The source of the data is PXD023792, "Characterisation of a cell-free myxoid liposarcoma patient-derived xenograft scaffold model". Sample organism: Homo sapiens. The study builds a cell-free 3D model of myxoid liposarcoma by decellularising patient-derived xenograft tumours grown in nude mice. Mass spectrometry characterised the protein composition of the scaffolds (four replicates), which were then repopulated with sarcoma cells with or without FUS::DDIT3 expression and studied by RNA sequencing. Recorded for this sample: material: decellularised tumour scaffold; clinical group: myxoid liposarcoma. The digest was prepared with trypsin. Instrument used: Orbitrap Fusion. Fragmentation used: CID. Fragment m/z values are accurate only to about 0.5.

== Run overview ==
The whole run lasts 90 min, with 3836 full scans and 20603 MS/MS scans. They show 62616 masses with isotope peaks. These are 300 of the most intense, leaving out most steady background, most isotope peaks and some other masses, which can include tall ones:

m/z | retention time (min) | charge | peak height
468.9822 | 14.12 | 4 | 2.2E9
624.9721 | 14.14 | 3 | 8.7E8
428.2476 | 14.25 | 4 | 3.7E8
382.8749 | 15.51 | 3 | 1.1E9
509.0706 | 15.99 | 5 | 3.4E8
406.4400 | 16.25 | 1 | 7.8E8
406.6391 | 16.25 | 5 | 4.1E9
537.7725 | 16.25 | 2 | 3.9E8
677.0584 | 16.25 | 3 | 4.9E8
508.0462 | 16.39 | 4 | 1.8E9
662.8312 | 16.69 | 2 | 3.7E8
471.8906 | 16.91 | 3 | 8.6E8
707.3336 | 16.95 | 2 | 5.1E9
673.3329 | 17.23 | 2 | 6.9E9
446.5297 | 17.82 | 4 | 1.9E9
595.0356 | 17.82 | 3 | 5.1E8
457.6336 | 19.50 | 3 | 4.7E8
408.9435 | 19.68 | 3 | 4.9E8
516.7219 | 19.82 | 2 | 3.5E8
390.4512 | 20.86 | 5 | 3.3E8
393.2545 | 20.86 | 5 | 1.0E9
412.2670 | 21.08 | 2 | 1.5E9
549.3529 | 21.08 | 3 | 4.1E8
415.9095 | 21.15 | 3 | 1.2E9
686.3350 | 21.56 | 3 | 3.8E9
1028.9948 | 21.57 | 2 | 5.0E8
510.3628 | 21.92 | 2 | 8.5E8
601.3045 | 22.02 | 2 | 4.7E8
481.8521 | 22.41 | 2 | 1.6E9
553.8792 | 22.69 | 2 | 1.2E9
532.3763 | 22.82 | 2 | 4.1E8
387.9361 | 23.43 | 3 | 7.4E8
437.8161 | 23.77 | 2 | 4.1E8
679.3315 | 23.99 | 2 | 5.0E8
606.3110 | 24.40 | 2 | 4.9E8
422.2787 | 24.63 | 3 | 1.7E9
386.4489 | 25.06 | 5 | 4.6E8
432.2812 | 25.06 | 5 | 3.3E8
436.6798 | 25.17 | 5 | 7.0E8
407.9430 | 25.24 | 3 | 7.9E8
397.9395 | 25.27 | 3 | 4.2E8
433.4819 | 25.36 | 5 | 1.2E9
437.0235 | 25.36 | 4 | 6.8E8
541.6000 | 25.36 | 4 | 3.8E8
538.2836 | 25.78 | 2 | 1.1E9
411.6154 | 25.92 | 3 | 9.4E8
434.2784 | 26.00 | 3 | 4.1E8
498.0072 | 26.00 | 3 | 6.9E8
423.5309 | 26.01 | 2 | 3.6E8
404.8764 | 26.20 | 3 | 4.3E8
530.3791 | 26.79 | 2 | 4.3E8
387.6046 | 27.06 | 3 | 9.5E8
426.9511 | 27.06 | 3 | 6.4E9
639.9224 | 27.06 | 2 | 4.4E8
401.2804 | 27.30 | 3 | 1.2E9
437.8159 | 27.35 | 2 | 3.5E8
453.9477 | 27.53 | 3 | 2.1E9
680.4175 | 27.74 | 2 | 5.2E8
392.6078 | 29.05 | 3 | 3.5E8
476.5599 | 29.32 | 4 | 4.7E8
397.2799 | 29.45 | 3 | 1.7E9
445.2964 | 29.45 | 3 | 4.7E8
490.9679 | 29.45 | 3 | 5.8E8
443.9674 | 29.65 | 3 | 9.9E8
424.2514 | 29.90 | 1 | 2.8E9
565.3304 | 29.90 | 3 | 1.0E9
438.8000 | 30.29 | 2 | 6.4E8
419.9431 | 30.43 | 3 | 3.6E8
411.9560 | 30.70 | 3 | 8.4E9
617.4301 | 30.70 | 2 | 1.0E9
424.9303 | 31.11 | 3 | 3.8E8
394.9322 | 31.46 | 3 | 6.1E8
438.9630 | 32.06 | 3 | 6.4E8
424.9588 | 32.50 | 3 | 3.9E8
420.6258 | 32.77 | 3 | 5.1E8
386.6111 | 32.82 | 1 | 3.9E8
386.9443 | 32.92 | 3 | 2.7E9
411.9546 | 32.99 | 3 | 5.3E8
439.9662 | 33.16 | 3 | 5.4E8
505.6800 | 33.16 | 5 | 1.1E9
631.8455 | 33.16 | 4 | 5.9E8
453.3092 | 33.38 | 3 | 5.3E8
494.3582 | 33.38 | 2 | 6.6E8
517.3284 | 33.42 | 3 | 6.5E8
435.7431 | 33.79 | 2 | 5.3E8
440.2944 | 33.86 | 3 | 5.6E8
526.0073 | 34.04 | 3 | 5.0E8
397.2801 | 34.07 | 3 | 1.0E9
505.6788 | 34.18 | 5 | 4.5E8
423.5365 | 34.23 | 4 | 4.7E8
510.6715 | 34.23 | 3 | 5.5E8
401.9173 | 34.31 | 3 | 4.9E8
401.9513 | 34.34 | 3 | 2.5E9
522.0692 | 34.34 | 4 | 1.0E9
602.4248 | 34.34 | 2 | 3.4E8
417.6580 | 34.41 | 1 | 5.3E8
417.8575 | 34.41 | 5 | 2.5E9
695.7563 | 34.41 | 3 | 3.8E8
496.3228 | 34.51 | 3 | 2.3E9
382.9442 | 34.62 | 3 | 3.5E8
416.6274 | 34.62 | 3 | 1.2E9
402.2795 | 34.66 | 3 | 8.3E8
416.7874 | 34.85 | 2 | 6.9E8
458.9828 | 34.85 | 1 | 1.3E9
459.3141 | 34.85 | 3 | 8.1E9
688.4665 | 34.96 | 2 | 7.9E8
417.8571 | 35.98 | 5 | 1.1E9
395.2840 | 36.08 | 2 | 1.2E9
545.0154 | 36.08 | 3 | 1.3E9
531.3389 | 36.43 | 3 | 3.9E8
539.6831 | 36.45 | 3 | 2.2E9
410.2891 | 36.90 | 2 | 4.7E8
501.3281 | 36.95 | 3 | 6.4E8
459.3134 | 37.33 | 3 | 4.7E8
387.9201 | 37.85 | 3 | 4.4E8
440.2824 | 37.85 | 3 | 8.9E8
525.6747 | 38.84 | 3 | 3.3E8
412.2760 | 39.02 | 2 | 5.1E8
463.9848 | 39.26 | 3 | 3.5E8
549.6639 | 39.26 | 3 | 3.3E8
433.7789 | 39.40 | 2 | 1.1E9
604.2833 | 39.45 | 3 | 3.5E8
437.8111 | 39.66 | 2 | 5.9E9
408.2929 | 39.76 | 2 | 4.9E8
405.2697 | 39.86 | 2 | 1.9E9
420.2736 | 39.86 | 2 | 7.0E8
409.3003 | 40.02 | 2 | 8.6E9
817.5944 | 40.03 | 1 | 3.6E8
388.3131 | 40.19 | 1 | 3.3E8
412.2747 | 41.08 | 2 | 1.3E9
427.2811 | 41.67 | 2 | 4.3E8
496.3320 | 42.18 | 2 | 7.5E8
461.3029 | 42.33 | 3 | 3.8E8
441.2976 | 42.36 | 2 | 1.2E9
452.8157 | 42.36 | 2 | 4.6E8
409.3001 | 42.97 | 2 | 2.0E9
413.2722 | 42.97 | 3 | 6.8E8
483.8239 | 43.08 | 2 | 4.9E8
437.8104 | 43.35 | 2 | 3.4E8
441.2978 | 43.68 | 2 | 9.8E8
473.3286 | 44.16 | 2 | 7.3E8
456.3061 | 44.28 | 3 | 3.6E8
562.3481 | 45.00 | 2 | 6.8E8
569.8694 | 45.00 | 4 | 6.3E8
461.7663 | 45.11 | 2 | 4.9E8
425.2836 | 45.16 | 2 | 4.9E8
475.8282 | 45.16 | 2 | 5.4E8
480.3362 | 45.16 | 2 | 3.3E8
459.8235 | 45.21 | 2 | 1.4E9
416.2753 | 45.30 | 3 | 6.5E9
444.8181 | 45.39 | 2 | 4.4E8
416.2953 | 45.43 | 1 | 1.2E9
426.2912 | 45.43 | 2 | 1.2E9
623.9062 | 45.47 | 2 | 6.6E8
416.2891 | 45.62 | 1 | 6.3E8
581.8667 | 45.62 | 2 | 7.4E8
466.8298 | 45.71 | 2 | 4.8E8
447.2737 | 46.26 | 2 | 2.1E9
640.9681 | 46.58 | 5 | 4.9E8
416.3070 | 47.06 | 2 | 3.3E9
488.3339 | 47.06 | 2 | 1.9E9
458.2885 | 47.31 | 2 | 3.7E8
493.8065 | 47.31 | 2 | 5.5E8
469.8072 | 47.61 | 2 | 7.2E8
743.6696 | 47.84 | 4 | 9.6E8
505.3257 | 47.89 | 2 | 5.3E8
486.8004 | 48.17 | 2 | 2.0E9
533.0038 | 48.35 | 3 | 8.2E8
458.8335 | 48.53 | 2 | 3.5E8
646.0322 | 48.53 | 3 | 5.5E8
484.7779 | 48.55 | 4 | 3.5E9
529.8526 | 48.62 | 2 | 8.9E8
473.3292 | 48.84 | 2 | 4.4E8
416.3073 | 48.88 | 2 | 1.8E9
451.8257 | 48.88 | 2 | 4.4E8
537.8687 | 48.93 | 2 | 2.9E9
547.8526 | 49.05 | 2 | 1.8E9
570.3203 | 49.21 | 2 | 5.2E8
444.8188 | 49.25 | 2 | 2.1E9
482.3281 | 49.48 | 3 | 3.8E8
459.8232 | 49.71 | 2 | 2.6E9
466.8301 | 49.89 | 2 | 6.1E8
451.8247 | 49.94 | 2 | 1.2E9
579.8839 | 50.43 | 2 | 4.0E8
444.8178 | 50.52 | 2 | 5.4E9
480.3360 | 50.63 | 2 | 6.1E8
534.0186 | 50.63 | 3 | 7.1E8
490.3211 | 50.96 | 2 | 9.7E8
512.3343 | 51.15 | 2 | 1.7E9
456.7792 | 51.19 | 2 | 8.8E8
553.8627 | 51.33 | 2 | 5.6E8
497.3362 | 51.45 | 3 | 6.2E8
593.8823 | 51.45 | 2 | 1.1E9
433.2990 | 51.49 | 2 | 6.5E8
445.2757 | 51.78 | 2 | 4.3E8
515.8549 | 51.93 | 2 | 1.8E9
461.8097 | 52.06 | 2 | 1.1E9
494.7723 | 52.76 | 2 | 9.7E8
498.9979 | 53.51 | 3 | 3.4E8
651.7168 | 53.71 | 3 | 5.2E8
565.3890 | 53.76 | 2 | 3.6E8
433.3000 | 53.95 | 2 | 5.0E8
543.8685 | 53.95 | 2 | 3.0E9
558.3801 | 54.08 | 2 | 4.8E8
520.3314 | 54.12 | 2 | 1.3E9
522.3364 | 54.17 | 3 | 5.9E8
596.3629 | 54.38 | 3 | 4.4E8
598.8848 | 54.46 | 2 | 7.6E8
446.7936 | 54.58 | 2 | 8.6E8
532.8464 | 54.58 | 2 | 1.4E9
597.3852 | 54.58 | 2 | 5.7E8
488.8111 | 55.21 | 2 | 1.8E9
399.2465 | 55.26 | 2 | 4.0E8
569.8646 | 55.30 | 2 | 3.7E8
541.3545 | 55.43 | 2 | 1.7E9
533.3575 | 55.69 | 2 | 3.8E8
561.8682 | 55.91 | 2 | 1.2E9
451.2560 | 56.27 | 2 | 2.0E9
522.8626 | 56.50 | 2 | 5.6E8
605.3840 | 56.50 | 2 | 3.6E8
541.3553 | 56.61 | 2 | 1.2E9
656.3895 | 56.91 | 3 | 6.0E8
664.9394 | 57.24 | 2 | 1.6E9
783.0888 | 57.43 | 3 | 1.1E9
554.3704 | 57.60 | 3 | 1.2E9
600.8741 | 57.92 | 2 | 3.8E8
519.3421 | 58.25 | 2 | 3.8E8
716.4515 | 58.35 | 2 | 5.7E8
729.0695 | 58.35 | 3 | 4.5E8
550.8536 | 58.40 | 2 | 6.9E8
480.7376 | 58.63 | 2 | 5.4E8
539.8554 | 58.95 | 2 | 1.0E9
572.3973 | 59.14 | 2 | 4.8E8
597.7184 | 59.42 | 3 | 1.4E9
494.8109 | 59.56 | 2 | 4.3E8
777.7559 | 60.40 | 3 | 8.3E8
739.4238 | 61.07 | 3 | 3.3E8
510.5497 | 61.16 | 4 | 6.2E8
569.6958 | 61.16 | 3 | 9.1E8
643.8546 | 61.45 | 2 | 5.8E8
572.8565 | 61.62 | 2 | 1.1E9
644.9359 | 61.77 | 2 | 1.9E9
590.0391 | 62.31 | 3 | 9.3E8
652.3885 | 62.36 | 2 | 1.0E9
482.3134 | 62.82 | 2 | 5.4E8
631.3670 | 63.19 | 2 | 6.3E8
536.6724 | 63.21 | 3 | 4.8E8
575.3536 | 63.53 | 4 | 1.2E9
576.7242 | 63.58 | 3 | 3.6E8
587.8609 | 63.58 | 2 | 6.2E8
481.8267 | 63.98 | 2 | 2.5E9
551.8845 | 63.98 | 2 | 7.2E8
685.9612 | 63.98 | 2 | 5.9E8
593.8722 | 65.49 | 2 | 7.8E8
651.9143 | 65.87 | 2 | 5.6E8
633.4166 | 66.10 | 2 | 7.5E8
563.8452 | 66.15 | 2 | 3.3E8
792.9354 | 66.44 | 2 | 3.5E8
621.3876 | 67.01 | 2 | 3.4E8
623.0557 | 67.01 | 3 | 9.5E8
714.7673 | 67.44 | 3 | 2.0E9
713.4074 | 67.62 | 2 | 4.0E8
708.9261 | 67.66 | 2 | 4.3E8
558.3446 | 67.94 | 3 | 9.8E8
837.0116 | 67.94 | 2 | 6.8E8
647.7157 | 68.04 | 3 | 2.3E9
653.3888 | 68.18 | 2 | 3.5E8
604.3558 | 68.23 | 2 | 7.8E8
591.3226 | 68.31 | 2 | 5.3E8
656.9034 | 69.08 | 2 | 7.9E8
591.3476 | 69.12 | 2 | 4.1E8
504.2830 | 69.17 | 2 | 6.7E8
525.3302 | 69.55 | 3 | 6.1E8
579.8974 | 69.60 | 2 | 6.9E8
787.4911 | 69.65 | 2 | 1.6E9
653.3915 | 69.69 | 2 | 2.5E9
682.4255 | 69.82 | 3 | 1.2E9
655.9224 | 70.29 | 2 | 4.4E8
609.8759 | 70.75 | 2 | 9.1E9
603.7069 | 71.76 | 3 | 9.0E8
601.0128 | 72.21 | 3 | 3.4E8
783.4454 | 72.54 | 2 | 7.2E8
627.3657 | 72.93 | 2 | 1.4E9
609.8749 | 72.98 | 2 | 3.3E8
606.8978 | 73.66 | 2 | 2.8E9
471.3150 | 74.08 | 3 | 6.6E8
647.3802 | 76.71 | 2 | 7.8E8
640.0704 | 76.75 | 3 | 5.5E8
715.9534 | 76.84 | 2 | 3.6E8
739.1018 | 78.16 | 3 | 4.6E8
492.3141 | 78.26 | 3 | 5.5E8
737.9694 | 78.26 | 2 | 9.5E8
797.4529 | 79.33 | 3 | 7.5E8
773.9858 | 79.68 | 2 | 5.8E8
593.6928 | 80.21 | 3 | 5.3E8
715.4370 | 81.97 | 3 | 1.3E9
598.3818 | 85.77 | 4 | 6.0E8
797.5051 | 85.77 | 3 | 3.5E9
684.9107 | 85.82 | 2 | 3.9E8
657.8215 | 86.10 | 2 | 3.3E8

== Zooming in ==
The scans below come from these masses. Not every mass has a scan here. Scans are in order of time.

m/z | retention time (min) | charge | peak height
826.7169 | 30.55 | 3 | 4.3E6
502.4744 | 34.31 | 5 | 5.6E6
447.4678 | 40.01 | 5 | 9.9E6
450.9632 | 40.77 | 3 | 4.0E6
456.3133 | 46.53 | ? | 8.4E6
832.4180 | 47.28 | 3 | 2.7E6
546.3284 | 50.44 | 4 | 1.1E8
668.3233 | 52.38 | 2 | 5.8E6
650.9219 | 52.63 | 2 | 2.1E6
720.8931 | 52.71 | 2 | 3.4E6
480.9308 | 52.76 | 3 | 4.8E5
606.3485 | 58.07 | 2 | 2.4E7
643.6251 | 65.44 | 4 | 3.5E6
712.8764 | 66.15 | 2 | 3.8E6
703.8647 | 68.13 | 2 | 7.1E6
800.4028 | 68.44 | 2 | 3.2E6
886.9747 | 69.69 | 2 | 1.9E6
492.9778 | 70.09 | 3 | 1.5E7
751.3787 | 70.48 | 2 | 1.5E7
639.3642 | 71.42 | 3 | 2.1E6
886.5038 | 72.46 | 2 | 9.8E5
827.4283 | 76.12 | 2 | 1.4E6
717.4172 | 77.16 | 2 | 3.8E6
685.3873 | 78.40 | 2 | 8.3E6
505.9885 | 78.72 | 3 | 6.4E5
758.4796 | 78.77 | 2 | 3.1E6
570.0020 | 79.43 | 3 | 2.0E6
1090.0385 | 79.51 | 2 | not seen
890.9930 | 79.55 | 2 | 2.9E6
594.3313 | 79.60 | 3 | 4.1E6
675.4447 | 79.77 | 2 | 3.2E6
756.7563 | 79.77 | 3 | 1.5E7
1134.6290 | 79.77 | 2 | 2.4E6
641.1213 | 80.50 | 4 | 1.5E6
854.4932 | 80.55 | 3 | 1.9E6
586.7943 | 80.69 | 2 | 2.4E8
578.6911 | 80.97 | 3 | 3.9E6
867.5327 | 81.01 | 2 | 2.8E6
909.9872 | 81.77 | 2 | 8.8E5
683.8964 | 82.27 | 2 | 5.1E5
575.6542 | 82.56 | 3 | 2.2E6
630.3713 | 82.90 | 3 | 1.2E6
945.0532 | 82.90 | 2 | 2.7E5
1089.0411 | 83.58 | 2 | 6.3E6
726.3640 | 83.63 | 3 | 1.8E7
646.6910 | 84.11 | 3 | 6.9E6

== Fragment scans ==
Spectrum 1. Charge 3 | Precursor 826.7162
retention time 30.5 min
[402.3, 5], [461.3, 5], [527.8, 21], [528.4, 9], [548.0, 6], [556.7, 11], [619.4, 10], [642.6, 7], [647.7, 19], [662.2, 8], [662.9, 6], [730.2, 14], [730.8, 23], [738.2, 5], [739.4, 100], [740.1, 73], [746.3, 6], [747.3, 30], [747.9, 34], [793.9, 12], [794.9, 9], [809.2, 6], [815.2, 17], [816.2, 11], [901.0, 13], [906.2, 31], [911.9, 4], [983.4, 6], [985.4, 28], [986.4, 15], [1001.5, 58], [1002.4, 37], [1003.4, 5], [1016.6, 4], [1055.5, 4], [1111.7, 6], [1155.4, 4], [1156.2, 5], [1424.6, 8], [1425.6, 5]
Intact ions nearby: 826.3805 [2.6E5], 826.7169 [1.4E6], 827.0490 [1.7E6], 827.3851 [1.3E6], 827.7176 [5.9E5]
Peak assignments:
461.3  y4
619.4  y6
527.8  y11 2+
1111.7  y12
556.7  y12 2+
662.2  y14 2+
739.4  y16 2+
402.3  b2
1001.5  b8
1155.4  b10
1424.6  b13
983.4  b8-H2O
809.2  b15-H2O 2+
730.8  y16-NH3 2+ or y16-H2O 2+
1002.4  b8 iso1
1425.6  b13 iso1
Putative IDs:
- (tmt)-GDP(ox)GEDGQPGPDGPP(ox)GPAGTTGQR, 0.35

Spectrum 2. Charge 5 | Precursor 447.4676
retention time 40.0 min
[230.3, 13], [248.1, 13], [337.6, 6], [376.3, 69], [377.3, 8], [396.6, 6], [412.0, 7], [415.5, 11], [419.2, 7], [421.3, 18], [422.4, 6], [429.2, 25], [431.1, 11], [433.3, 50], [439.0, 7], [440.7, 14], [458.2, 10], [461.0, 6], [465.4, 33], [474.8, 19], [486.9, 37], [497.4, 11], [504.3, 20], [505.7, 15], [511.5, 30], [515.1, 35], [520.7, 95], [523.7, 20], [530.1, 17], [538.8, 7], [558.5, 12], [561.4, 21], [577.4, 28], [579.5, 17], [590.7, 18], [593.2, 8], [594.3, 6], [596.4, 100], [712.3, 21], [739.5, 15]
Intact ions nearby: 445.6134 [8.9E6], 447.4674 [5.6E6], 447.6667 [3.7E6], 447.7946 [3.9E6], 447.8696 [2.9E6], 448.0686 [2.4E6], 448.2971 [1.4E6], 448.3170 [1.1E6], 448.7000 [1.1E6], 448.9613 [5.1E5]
Peak assignments: nothing assigned
Putative IDs: no peptide assigned

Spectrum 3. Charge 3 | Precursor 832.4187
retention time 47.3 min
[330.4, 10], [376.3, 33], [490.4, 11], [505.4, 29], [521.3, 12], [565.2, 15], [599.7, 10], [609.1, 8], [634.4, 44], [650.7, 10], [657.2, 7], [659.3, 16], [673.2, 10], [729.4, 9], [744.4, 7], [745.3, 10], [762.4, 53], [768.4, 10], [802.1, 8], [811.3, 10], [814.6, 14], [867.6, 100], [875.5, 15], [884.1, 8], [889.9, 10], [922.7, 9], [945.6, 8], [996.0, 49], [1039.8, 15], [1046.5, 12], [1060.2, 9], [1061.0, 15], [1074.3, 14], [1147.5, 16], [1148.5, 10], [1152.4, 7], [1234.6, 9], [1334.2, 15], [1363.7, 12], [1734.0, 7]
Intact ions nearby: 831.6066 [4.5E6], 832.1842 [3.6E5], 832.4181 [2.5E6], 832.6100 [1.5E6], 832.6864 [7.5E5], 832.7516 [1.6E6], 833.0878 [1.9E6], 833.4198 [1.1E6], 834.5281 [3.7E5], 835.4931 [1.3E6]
Peak assignments:
376.3  y1
505.4  y2
634.4  y3
762.4  y4
875.5  y5
884.1  y13 2+
729.4  b4
945.6  b6
1046.5  b7
1147.5  b8
1234.6  b9
1363.7  b10
811.3  b12 2+
1734.0  b13
867.6  b13 2+
996.0  b15 2+
744.4  y4-H2O
745.3  y4-NH3
565.2  b8-H2O 2+
673.2  b10-H2O 2+
802.1  b12-H2O 2+
922.7  b14-H2O 2+
1148.5  b8 iso1
Putative IDs:
- (tmt)-QEIESETTSEEQIQEEK(tmt), 0.99

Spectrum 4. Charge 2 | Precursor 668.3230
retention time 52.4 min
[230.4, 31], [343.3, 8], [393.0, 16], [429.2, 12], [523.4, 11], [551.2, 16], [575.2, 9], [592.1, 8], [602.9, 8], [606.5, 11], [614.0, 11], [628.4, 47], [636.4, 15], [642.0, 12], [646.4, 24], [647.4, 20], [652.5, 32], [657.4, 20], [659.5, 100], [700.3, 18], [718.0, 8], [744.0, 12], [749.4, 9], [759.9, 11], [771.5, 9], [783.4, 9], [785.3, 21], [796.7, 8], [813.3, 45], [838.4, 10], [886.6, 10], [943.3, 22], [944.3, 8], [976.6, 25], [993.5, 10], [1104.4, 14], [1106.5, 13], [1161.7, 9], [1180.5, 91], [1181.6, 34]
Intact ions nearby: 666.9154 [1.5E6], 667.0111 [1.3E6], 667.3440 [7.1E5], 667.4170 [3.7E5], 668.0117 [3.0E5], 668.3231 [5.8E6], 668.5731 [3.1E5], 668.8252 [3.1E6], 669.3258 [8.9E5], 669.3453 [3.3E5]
Peak assignments:
636.4  y5
785.3  y6
886.6  y7
943.3  y8
551.2  b3
700.3  b4
813.3  b5
976.6  b6
1104.4  b7
1161.7  b8
393.0  b1 or y6 2+
523.4  y4 or a3
659.5  prec-H2O 2+
944.3  y8 iso1
Putative IDs:
- (tmt)-YGTC(mmts)IYQGR, 0.99

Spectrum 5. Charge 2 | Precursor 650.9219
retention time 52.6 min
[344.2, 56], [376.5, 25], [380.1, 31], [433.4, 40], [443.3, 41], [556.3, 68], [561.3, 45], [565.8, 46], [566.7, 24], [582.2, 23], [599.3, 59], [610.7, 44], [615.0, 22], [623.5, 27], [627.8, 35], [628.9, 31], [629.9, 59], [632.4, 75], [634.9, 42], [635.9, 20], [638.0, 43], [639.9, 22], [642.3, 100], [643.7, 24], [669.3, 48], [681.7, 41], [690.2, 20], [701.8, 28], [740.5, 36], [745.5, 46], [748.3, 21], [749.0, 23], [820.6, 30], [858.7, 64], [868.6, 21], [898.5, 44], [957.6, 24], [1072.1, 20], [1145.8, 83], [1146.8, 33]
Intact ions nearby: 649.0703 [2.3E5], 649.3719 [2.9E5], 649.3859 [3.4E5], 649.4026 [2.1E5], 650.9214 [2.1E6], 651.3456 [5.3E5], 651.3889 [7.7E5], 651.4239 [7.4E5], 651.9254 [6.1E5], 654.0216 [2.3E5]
Peak assignments:
433.4  y2
561.3  y3
632.4  y4
745.5  y5
858.7  y6
957.6  y7
344.2  b1
443.3  b2
556.3  b3
669.3  b4
740.5  b5
868.6  b6
642.3  prec-H2O 2+
Putative IDs:
- (tmt)-NVLLAQGK(tmt), 0.99

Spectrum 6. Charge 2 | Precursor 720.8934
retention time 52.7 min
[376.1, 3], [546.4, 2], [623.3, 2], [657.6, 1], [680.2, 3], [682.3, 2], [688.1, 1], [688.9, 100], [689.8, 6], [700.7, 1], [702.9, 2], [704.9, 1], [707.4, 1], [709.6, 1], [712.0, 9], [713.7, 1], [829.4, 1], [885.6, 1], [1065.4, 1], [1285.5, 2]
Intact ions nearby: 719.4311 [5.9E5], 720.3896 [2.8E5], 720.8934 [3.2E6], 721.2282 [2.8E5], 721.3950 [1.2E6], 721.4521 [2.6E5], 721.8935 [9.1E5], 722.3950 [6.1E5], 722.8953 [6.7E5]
Peak assignments:
376.1  y1
546.4  y3
1065.4  b7
712.0  prec-H2O 2+
Putative IDs:
- (tmt)-C(mmts)LM(ox)QQGIK(tmt), 0.90

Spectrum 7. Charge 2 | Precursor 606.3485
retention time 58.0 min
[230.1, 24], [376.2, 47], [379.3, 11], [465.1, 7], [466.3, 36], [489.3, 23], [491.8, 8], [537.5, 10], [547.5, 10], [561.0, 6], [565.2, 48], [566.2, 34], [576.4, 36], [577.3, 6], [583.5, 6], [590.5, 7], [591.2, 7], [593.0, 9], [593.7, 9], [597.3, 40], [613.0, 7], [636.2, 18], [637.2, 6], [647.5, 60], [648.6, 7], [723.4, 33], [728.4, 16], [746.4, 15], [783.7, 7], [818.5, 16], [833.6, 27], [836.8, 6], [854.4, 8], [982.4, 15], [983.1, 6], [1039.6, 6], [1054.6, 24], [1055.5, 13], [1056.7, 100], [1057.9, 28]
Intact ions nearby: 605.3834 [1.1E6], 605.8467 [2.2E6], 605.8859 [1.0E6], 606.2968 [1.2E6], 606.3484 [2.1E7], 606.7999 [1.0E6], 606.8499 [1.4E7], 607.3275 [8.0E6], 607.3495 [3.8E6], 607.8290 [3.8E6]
Peak assignments:
376.2  y1
489.3  y2
576.4  y3
647.5  y4
746.4  y5
833.6  y6
379.3  b1
466.3  b2
565.2  b3
636.2  b4
723.4  b5
728.4  y5-H2O
818.5  b6-H2O
537.5  a3
597.3  prec-H2O 2+
577.3  y3 iso1
637.2  b4 iso1
648.6  y4 iso1
Putative IDs:
- (tmt)-C(mmts)SVASIK(tmt), 0.99

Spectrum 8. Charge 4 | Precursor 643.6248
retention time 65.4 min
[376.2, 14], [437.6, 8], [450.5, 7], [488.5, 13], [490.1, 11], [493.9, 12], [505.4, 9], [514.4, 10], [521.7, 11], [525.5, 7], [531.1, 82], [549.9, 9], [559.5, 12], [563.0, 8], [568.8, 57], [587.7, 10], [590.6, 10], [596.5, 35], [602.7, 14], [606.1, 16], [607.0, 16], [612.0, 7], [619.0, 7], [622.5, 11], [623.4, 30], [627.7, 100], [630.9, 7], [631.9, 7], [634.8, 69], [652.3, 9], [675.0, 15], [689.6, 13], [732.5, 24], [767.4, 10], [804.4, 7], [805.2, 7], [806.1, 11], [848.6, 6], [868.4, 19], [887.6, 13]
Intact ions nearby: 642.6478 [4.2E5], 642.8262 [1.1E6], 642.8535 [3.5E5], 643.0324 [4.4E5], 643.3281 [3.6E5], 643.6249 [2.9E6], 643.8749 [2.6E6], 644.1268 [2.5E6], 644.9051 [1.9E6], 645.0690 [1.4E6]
Peak assignments:
376.2  y1
505.4  y2
652.3  y3
767.4  y4
868.4  y5
514.4  b5 2+
549.9  b6 2+
675.0  b8 2+
450.5  b8 3+
531.1  b10 3+
568.8  b11 3+
602.7  b12 3+
559.5  a1
Putative IDs:
- (tmt)-K(tmt)LLVDAIHNQLTDM(ox)EK(tmt), 0.99

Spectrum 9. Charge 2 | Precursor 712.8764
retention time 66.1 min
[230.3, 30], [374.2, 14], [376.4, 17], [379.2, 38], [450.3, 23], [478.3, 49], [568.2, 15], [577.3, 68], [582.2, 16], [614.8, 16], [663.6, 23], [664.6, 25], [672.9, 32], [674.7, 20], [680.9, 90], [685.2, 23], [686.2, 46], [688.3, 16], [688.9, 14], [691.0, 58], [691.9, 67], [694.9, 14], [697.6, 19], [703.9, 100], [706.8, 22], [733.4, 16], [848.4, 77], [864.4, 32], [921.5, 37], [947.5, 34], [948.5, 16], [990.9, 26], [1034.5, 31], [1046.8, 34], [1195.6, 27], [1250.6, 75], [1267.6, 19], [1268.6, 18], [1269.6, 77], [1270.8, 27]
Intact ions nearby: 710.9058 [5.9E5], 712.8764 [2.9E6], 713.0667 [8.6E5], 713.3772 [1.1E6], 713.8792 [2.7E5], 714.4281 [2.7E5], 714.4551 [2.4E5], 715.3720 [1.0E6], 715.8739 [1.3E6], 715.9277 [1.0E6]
Peak assignments:
674.7  y6
848.4  y8
947.5  y9
1046.8  y10
379.2  b1
478.3  b2
577.3  b3
664.6  b4
864.4  b6
921.5  b7
1034.5  b8
1250.6  b10
374.2  y3-NH3
733.4  b5-H2O
450.3  a2
703.9  prec-H2O 2+
948.5  y9 iso1
Putative IDs:
- (tmt)-C(mmts)VVSSLGITDR, 0.99

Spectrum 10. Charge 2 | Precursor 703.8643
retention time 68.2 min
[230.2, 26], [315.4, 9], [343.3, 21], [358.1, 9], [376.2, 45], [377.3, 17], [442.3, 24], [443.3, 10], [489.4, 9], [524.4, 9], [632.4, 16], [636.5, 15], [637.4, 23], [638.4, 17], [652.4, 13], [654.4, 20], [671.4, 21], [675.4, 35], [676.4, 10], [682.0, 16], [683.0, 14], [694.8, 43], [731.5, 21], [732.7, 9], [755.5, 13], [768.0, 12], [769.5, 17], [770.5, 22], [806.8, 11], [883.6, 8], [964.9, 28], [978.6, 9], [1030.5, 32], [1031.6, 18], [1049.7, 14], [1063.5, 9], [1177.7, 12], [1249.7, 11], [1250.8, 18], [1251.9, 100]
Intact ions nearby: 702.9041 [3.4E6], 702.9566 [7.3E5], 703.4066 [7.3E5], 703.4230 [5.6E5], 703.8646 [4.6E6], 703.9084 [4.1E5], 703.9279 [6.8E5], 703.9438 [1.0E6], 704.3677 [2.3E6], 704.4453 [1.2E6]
Peak assignments:
376.2  y1
654.4  y3
755.5  y4
442.3  y5 2+
1030.5  y6
377.3  b1
524.4  b2
652.4  b3
637.4  y3-NH3
694.8  prec-H2O 2+
1031.6  y6 iso1
Putative IDs:
- (tmt)-FFQTC(mmts)EK(tmt), 0.98

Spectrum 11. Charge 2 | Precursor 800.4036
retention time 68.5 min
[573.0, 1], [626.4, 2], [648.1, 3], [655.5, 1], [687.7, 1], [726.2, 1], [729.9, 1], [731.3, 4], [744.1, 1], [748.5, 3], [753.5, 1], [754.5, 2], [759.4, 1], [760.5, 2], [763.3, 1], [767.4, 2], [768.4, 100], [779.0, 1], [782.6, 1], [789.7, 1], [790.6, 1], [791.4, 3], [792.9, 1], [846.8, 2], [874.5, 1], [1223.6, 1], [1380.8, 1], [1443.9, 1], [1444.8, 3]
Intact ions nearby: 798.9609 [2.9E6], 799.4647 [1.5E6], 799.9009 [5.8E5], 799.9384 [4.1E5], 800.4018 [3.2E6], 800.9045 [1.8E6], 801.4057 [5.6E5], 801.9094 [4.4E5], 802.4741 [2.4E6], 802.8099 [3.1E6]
Peak assignments:
791.4  prec-H2O 2+
Putative IDs:
- (tmt)-M(ox)C(mmts)SLTFYSK(tmt), 0.90

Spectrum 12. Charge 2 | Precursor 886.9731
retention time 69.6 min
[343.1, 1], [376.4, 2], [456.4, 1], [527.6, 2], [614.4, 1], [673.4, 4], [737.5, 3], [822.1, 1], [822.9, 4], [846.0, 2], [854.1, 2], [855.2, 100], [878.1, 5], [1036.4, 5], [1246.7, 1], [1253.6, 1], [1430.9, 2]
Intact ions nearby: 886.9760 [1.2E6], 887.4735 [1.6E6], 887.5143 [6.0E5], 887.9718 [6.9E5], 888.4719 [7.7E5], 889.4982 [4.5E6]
Peak assignments:
376.4  y1
737.5  y4
456.4  b2
614.4  b4
1036.4  b8
878.1  prec-H2O 2+
Putative IDs:
- (tmt)-LLASC(mmts)SADM(ox)TIK(tmt), 0.90

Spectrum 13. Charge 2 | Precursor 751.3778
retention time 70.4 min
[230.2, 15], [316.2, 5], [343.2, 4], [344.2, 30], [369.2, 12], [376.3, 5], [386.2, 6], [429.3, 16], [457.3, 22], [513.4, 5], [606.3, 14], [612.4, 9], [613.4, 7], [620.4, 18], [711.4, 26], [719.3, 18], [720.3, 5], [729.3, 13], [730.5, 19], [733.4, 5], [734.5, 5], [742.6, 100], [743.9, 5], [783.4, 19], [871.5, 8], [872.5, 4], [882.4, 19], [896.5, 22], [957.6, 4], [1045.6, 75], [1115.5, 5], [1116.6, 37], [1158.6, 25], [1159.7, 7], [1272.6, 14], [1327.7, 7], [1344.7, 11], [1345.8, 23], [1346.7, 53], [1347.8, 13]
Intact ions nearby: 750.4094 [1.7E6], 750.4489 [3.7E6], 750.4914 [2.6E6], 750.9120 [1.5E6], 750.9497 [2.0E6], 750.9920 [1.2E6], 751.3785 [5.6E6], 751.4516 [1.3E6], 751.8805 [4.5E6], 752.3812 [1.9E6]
Peak assignments:
386.2  y3
606.3  y5
719.3  y6
882.4  y7
1158.6  y9
344.2  b1
620.4  b3
783.4  b4
896.5  b5
1116.6  b7
1327.7  b9
369.2  y3-NH3
316.2  a1
429.3  a2
457.3  y4 or b2
1045.6  y8 or b6
742.6  prec-H2O 2+
720.3  y6 iso1
1159.7  y9 iso1
Putative IDs:
- (tmt)-NIYYLC(mmts)APNR, 0.99

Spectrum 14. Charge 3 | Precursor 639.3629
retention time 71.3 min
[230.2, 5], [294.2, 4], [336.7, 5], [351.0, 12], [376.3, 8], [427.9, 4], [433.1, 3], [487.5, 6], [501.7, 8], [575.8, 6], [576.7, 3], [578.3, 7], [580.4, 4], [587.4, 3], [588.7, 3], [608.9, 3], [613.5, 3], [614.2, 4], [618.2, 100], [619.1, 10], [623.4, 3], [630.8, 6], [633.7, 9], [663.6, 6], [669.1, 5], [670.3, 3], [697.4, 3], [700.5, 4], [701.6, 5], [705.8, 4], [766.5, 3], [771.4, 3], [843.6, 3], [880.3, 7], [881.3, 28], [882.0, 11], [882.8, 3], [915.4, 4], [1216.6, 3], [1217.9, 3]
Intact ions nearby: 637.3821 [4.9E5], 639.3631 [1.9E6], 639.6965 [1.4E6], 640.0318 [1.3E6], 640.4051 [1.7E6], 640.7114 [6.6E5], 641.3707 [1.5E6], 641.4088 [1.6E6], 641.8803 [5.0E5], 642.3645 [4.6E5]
Peak assignments:
376.3  y1
580.4  y3
766.5  y5
915.4  y6
1216.6  y9
608.9  y9 2+
587.4  b1
294.2  b1 2+
700.5  b2
351.0  b2 2+
427.9  b4 2+
575.8  b6 2+
669.1  b8 2+
697.4  b9 2+
633.7  prec-H2O 3+
Putative IDs:
- (tmt)-K(tmt)IPGFC(mmts)EGGFK(tmt), 0.99

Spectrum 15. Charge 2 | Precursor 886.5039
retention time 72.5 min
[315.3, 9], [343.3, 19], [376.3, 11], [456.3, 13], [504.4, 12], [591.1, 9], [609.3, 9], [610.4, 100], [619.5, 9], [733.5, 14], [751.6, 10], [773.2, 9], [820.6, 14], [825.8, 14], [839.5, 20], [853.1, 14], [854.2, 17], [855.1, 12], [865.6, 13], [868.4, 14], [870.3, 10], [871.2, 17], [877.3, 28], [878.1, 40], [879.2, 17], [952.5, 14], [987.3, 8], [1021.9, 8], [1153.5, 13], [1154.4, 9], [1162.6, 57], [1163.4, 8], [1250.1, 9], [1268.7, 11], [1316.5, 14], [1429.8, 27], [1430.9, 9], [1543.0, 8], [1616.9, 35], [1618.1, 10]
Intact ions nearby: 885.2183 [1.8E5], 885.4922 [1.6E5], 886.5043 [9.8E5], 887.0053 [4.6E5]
Peak assignments:
376.3  y1
610.4  y3
839.5  y5
952.5  y6
1153.5  y8
1429.8  y10
343.3  b1
456.3  b2
619.5  b3
733.5  b4
820.6  b5
1162.6  b8
315.3  a1
1154.4  y8 iso1
1163.4  b8 iso1
1430.9  y10 iso1
Putative IDs:
- (tmt)-ILYNSLNDSFK(tmt), 0.99

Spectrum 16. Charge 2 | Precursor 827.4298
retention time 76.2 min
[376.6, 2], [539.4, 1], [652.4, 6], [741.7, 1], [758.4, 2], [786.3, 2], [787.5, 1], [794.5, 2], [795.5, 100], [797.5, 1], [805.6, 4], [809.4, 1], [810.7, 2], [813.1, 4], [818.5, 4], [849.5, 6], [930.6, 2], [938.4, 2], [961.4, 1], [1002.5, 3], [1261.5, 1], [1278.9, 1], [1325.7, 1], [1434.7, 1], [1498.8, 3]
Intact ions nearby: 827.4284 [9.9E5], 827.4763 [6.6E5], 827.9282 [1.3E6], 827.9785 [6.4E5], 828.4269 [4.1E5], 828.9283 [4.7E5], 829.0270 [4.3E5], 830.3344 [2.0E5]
Peak assignments:
539.4  y2
652.4  y3
1002.5  b6
818.5  prec-H2O 2+
Putative IDs:
- (tmt)-VC(mmts)M(ox)VYDLYK(tmt), 0.90

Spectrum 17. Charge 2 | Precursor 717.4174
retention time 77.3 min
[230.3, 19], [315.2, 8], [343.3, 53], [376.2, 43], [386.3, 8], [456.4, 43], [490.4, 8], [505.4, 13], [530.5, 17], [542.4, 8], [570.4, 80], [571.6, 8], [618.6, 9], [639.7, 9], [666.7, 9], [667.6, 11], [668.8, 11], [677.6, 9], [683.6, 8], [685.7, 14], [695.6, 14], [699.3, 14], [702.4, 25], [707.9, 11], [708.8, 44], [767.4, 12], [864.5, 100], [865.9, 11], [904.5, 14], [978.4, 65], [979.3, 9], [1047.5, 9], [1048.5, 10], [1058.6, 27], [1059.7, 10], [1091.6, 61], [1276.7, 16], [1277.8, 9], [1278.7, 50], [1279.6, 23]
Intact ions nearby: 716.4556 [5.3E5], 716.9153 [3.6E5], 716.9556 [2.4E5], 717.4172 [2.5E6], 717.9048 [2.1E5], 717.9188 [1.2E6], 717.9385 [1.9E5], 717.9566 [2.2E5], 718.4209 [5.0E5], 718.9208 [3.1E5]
Peak assignments:
376.2  y1
505.4  y2
618.6  y3
767.4  y4
864.5  y5
978.4  y6
1091.6  y7
343.3  b1
456.4  b2
570.4  b3
1058.6  b7
315.2  a1
542.4  a3
708.8  prec-H2O 2+
571.6  b3 iso1
979.3  y6 iso1
1059.7  b7 iso1
Putative IDs:
- (tmt)-LLNPC(mmts)LEK(tmt), 0.99

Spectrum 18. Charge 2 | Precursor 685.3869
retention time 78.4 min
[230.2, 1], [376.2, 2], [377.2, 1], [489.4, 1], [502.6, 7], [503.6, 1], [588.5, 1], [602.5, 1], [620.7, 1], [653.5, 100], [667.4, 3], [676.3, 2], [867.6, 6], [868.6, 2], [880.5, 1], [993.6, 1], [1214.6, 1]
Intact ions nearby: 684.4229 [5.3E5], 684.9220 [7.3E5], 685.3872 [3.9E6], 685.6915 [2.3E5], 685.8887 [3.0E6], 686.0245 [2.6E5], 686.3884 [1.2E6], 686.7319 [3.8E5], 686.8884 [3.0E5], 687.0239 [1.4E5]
Peak assignments:
376.2  y1
489.4  y2
602.5  y3
676.3  prec-H2O 2+
Putative IDs:
- (tmt)-M(ox)LC(mmts)EILK(tmt), 0.90

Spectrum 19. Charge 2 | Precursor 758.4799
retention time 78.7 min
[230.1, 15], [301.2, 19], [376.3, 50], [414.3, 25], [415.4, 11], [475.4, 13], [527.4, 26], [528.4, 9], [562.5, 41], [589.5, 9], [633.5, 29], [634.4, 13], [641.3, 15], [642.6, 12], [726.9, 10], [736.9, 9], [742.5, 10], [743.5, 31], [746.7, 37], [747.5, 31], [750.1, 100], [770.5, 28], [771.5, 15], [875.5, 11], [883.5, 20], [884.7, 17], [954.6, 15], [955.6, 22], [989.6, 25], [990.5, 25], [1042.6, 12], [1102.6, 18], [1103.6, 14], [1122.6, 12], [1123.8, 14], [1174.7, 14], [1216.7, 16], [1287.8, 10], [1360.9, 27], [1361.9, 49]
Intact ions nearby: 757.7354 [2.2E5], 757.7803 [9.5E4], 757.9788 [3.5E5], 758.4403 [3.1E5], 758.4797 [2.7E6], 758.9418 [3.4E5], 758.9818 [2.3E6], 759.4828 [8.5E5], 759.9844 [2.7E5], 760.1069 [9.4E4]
Peak assignments:
376.3  y1
475.4  y2
562.5  y3
633.5  y4
746.7  y5
875.5  y6
989.6  y7
1102.6  y8
301.2  b1
414.3  b2
527.4  b3
641.3  b4
770.5  b5
883.5  b6
954.6  b7
1122.6  b9-H2O
1123.8  b9-NH3
742.5  a5
528.4  b3 iso1
634.4  y4 iso1
771.5  b5 iso1
1103.6  y8 iso1
Putative IDs:
- (tmt)-ALLNELASVK(tmt), 0.99

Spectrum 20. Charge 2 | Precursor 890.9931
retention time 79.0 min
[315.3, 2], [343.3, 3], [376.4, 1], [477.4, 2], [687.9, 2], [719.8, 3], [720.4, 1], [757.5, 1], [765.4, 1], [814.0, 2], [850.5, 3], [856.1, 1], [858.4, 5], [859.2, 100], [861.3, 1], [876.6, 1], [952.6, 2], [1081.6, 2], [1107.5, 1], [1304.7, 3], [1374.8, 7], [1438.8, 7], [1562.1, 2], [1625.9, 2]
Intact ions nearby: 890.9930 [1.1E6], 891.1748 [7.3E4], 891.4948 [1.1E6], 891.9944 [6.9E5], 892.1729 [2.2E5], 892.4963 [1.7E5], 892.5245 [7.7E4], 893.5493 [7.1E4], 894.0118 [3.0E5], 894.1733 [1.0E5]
Peak assignments:
376.4  y1
477.4  y2
952.6  y6
1081.6  y7
1438.8  y10
719.8  y10 2+
343.3  b1
1304.7  b9
315.3  a1
Putative IDs:
- (tmt)-LPLM(ox)EC(mmts)VQVTK(tmt), 0.90

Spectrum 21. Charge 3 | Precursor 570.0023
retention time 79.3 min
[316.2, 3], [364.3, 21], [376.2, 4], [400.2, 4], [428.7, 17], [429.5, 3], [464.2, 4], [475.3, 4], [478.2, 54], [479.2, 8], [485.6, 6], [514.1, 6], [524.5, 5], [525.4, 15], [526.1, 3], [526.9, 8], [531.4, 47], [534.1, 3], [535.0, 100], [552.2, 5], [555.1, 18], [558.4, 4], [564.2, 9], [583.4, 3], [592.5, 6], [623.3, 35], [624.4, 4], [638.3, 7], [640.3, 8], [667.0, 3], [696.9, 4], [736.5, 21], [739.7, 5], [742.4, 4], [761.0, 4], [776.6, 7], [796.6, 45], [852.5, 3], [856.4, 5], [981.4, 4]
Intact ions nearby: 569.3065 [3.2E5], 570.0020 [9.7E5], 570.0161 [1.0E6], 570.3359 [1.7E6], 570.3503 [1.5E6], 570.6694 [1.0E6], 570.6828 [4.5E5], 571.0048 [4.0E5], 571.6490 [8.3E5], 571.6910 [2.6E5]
Peak assignments:
376.2  y1
525.4  y2
638.3  y3
852.5  y5
364.3  b4 2+
856.4  b5
428.7  b5 2+
485.6  b6 2+
592.5  b8 2+
667.0  b9 2+
564.2  prec-H2O 3+
Putative IDs:
- (tmt)-RILDELTLC(mmts)K(tmt), 0.99

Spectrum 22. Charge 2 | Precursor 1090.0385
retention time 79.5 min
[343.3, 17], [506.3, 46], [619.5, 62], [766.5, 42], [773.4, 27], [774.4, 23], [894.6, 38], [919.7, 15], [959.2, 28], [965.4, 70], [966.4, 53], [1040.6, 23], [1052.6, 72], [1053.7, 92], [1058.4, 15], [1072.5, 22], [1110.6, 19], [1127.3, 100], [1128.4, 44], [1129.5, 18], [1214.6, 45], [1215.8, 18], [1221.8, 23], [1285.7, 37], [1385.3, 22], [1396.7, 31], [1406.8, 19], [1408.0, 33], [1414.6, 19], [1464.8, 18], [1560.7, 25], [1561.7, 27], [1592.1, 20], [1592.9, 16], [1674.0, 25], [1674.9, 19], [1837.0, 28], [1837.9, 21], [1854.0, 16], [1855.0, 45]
Peak assignments:
773.4  y6
959.2  y8
1127.3  y10
1214.6  y11
1285.7  y12
1560.7  y14
1674.0  y15
343.3  b1
506.3  b2
619.5  b3
766.5  b4
894.6  b5
965.4  b6
1052.6  b7
1406.8  b11
1592.1  b13
1854.0  b15
1110.6  y10-NH3
1396.7  y13-NH3
1837.0  y16 or b15-NH3
966.4  b6 iso1
1128.4  y10 iso1
1215.8  y11 iso1
1561.7  y14 iso1
1592.9  b13 iso1
1674.9  y15 iso1
Putative IDs:
- (tmt)-LYIFQASPADAGQYVC(triox)R, 0.85

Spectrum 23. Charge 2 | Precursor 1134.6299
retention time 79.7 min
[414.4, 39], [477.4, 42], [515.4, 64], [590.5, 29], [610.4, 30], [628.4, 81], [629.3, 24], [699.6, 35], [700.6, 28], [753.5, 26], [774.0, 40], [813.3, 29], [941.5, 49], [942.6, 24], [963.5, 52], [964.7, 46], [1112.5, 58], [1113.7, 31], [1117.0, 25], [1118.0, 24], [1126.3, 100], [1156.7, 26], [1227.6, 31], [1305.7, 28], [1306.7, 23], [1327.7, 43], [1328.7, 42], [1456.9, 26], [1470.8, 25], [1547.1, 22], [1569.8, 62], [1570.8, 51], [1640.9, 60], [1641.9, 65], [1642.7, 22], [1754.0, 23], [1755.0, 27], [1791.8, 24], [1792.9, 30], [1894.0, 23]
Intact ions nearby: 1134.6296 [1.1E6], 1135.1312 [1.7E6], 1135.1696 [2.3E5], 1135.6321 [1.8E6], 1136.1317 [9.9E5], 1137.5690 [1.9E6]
Peak assignments:
477.4  y2
590.5  y3
753.5  y4
963.5  y6
1112.5  y7
1327.7  y9
1569.8  y11
1640.9  y12
1754.0  y13
414.4  b2
515.4  b3
628.4  b4
699.6  b5
813.3  b6
941.5  b7
1156.7  b9
1305.7  b10
1791.8  b14
610.4  b4-H2O
629.3  b4 iso1
942.6  b7 iso1
1306.7  b10 iso1
1328.7  y9 iso1
1570.8  y11 iso1
1641.9  y12 iso1
1755.0  y13 iso1
1792.9  b14 iso1
Putative IDs:
- (tmt)-AITIANQTNC(mmts)PLYITK(tmt), 0.99

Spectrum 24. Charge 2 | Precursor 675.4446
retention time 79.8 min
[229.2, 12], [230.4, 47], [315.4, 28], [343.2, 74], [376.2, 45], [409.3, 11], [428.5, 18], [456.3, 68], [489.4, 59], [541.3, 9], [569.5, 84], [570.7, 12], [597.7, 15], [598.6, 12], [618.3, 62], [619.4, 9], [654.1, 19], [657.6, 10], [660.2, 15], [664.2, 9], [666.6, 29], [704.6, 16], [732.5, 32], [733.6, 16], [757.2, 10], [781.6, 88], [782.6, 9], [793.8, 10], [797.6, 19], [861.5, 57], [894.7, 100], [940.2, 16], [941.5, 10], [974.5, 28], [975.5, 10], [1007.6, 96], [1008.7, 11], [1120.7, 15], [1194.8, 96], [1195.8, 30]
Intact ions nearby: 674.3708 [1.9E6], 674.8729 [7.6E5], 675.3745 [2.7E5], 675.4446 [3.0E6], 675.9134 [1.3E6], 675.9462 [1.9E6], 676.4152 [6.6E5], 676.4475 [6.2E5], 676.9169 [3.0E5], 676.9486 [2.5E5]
Peak assignments:
376.2  y1
489.4  y2
618.3  y3
781.6  y4
894.7  y5
1007.6  y6
343.2  b1
456.3  b2
569.5  b3
732.5  b4
861.5  b5
974.5  b6
428.5  a2
541.3  a3
666.6  prec-H2O 2+
619.4  y3 iso1
733.6  b4 iso1
782.6  y4 iso1
975.5  b6 iso1
1008.7  y6 iso1
Putative IDs:
- (tmt)-IILYELK(tmt), 0.99

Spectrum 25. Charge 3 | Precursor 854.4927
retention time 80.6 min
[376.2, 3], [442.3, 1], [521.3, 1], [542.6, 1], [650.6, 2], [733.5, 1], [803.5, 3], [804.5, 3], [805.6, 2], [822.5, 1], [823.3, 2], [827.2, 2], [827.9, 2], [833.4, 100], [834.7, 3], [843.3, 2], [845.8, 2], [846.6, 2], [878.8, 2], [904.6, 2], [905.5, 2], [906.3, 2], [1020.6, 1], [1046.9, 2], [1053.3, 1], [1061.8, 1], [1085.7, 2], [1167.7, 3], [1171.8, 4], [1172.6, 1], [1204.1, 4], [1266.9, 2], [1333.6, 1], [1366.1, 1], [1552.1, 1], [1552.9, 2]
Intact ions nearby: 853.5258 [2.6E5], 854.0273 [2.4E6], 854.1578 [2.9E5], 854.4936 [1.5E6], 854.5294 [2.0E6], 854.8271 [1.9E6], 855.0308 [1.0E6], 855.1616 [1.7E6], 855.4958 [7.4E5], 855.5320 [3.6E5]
Peak assignments:
376.2  y1
833.4  y10-H2O 2+
Putative IDs:
- (tmt)-YGAATANYM(ox)EVVSLLK(tmt)K(tmt), 0.90

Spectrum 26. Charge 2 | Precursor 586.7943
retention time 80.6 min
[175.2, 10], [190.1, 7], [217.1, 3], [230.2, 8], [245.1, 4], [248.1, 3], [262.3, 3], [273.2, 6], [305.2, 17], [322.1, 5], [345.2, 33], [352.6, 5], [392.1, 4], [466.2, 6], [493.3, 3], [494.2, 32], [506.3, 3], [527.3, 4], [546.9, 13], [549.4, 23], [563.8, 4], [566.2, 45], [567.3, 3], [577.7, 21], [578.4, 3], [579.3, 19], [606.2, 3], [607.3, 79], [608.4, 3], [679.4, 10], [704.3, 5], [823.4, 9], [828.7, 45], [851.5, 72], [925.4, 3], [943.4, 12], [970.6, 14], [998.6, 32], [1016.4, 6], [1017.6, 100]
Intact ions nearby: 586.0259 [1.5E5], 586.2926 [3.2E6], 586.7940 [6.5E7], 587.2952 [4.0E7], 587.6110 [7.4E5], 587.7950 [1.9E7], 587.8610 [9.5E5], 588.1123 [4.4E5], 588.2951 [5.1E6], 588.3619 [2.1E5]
Peak assignments:
175.2  y1
322.1  y2
566.2  y4
679.4  y5
828.7  y6
345.2  b1
494.2  b2
607.3  b3
704.3  b4
851.5  b5
998.6  b6
305.2  y2-NH3
549.4  y4-NH3
466.2  a2
579.3  a3
823.4  a5
970.6  a6
577.7  prec-H2O 2+
567.3  y4 iso1
608.4  b3 iso1
Putative IDs:
- (tmt)-DC(mmts)IPFFR, 0.99

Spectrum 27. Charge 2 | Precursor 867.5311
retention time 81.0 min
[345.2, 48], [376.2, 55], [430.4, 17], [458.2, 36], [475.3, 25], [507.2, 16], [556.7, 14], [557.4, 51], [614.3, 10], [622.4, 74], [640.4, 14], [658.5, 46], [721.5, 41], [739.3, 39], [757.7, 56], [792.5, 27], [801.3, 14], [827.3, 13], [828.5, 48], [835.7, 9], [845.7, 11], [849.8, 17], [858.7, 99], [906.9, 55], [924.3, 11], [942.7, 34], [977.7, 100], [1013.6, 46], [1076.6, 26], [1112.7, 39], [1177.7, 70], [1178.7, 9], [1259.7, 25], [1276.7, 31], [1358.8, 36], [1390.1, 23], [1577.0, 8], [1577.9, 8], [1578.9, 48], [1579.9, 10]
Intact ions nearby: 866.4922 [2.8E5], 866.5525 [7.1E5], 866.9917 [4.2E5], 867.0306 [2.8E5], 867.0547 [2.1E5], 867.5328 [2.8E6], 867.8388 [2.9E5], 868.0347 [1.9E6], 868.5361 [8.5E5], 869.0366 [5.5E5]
Peak assignments:
376.2  y1
475.3  y2
622.4  y3
721.5  y4
792.5  y5
906.9  y6
977.7  y7
1076.6  y8
1177.7  y9
1276.7  y10
1390.1  y11
345.2  b1
458.2  b2
557.4  b3
658.5  b4
757.7  b5
828.5  b6
942.7  b7
1013.6  b8
1112.7  b9
1259.7  b10
1358.8  b11
640.4  b4-H2O
430.4  a2
858.7  prec-H2O 2+
1178.7  y9 iso1
Putative IDs:
- (tmt)-DIVTVANAVFVK(tmt), 0.99

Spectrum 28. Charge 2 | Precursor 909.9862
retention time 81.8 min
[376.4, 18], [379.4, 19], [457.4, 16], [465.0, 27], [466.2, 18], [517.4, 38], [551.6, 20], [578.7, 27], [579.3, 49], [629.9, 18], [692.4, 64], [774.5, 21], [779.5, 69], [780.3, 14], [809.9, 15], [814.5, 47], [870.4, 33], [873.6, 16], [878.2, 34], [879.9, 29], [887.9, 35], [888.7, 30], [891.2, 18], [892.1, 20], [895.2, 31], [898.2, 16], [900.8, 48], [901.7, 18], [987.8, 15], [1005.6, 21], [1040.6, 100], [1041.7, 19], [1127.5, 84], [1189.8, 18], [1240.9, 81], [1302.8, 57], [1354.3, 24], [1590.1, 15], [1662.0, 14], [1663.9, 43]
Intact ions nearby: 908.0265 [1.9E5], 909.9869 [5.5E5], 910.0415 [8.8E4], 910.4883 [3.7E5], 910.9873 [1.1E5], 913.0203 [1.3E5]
Peak assignments:
517.4  y5
814.5  y8
1040.6  y10
1127.5  y11
1240.9  y12
379.4  b1
579.3  b3
692.4  b4
779.5  b5
1005.6  b7
1189.8  b9
1302.8  b10
900.8  prec-H2O 2+
780.3  b5 iso1
1041.7  y10 iso1
Putative IDs:
- (tmt)-C(mmts)SILSPELALPTGSR, 0.99

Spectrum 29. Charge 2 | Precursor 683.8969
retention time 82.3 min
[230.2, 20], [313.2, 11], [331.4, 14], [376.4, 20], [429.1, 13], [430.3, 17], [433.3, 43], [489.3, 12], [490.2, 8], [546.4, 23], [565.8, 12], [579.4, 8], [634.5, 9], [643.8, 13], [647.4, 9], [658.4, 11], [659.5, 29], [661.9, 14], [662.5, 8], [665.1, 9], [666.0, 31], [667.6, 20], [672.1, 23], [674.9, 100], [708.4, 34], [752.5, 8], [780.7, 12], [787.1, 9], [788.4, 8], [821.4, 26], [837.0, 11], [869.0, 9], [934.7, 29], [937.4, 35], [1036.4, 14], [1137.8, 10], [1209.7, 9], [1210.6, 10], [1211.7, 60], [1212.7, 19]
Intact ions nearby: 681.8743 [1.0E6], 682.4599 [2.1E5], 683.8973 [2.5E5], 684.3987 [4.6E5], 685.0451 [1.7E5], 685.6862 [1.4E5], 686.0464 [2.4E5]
Peak assignments:
376.4  y1
433.3  y2
546.4  y3
659.5  y4
788.4  y5
937.4  y6
1036.4  y7
331.4  b1
430.3  b2
579.4  b3
708.4  b4
821.4  b5
934.7  b6
674.9  prec-H2O 2+
Putative IDs:
- (tmt)-TVC(mmts)ELLGK(tmt), 0.99

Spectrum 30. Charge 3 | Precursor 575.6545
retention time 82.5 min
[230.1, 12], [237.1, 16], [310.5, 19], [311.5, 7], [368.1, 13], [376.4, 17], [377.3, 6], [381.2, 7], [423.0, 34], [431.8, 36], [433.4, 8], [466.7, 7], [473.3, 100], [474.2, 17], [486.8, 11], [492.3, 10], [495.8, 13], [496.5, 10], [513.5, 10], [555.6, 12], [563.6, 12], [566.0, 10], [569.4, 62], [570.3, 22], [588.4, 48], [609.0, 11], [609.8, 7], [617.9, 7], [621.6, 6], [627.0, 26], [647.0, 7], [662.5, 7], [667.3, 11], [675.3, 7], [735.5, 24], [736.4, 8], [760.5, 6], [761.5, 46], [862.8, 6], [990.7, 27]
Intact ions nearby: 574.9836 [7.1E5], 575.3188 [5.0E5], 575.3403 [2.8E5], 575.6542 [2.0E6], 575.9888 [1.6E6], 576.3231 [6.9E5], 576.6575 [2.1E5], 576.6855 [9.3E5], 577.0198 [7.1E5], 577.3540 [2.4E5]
Peak assignments:
376.4  y1
473.3  y2
588.4  y3
735.5  y4
513.5  b3
662.5  b4
761.5  b5
381.2  b5 2+
431.8  b6 2+
990.7  b7
495.8  b7 2+
569.4  b8 2+
627.0  b9 2+
675.3  b10 2+
423.0  b6-H2O 2+
486.8  b7-H2O 2+
617.9  b9-H2O 2+
377.3  y1 iso1
474.2  y2 iso1
736.4  y4 iso1
Putative IDs:
- (tmt)-LGIC(mmts)VTQFDPK(tmt), 0.99

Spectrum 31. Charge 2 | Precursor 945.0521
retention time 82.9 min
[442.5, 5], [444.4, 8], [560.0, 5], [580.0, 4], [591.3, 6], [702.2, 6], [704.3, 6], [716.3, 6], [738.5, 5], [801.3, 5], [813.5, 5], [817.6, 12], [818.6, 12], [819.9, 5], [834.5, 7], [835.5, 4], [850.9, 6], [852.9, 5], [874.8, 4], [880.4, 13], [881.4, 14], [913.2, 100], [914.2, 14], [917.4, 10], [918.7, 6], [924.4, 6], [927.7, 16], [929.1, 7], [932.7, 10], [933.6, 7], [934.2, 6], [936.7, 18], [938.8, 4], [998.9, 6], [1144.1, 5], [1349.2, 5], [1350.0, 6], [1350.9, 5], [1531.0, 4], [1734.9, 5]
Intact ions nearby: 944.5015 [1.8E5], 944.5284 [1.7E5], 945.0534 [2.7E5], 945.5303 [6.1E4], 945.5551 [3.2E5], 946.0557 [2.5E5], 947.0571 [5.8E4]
Peak assignments:
444.4  b2
591.3  b3
704.3  b4
817.6  b5
716.3  y5-H2O
927.7  b6-H2O or y7-NH3
Putative IDs:
- (tmt)-VDFILQPLGM(ox)GPK(tmt), 0.90

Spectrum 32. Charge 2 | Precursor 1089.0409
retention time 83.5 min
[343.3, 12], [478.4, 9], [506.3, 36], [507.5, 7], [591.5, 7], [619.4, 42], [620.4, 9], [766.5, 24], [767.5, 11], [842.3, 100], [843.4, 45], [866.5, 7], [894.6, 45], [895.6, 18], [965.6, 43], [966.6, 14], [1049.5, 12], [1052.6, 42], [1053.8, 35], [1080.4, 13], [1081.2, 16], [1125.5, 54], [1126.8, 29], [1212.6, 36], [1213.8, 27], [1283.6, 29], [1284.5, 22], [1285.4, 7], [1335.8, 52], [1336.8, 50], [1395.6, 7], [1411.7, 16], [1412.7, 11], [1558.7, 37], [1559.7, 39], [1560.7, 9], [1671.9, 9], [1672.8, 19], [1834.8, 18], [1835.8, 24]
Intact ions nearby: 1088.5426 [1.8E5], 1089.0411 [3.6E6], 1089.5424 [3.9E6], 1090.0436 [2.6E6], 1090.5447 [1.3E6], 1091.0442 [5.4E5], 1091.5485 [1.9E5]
Compared with scan 22, this peptide measures about 2.00 Da lighter. The peaks in common include scan 22's b1, b2, b3, b4, b5, b6 and b7.
Peak assignments:
842.3  y7
1125.5  y10
1212.6  y11
1283.6  y12
1411.7  y13
1558.7  y14
1671.9  y15
1834.8  y16
343.3  b1
506.3  b2
619.4  b3
766.5  b4
894.6  b5
965.6  b6
1052.6  b7
1335.8  b10
478.4  a2
591.5  a3
866.5  a5
1080.4  prec-H2O 2+
507.5  b2 iso1
620.4  b3 iso1
767.5  b4 iso1
843.4  y7 iso1
895.6  b5 iso1
966.6  b6 iso1
1053.8  b7 iso1
1213.8  y11 iso1
1284.5  y12 iso1
1336.8  b10 iso1
1412.7  y13 iso1
1559.7  y14 iso1
Putative IDs:
- (tmt)-LYIFQASPADAGQYVC(mmts)R, 0.99

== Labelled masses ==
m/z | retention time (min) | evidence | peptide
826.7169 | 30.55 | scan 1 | (tmt)-GDP(ox)GEDGQPGPDGPP(ox)GPAGTTGQR (only a guess)
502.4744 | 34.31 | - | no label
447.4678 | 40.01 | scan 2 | no label
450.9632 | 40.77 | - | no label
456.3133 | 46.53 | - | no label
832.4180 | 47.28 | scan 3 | (tmt)-QEIESETTSEEQIQEEK(tmt)
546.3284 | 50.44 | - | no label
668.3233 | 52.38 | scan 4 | (tmt)-YGTC(mmts)IYQGR
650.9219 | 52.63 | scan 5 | (tmt)-NVLLAQGK(tmt)
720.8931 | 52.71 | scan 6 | (tmt)-C(mmts)LM(ox)QQGIK(tmt)
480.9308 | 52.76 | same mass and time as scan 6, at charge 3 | (tmt)-C(mmts)LM(ox)QQGIK(tmt)
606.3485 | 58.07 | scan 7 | (tmt)-C(mmts)SVASIK(tmt)
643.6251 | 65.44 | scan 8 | (tmt)-K(tmt)LLVDAIHNQLTDM(ox)EK(tmt)
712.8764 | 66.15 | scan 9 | (tmt)-C(mmts)VVSSLGITDR
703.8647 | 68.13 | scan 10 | (tmt)-FFQTC(mmts)EK(tmt)
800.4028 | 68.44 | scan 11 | (tmt)-M(ox)C(mmts)SLTFYSK(tmt)
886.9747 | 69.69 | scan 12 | (tmt)-LLASC(mmts)SADM(ox)TIK(tmt)
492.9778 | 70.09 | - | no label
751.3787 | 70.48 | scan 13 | (tmt)-NIYYLC(mmts)APNR
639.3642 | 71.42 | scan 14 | (tmt)-K(tmt)IPGFC(mmts)EGGFK(tmt)
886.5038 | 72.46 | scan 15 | (tmt)-ILYNSLNDSFK(tmt)
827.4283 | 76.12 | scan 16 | (tmt)-VC(mmts)M(ox)VYDLYK(tmt)
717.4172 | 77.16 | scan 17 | (tmt)-LLNPC(mmts)LEK(tmt)
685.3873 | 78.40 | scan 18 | (tmt)-M(ox)LC(mmts)EILK(tmt)
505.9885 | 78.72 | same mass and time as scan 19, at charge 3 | (tmt)-ALLNELASVK(tmt)
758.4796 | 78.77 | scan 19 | (tmt)-ALLNELASVK(tmt)
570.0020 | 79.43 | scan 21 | (tmt)-RILDELTLC(mmts)K(tmt)
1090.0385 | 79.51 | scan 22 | (tmt)-LYIFQASPADAGQYVC(triox)R
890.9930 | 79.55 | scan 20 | (tmt)-LPLM(ox)EC(mmts)VQVTK(tmt)
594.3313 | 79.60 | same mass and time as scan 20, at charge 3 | (tmt)-LPLM(ox)EC(mmts)VQVTK(tmt)
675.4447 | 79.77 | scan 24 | (tmt)-IILYELK(tmt)
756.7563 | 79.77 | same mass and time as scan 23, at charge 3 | (tmt)-AITIANQTNC(mmts)PLYITK(tmt)
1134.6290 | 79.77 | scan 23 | (tmt)-AITIANQTNC(mmts)PLYITK(tmt)
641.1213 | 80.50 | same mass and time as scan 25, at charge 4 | (tmt)-YGAATANYM(ox)EVVSLLK(tmt)K(tmt)
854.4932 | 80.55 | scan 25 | (tmt)-YGAATANYM(ox)EVVSLLK(tmt)K(tmt)
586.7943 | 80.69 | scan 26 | (tmt)-DC(mmts)IPFFR
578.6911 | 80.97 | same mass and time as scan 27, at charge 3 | (tmt)-DIVTVANAVFVK(tmt)
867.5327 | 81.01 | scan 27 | (tmt)-DIVTVANAVFVK(tmt)
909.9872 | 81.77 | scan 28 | (tmt)-C(mmts)SILSPELALPTGSR
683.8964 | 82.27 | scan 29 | (tmt)-TVC(mmts)ELLGK(tmt)
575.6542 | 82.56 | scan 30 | (tmt)-LGIC(mmts)VTQFDPK(tmt)
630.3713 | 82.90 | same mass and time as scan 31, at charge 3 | (tmt)-VDFILQPLGM(ox)GPK(tmt)
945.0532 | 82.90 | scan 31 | (tmt)-VDFILQPLGM(ox)GPK(tmt)
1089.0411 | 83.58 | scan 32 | (tmt)-LYIFQASPADAGQYVC(mmts)R
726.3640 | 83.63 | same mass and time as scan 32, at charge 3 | (tmt)-LYIFQASPADAGQYVC(mmts)R
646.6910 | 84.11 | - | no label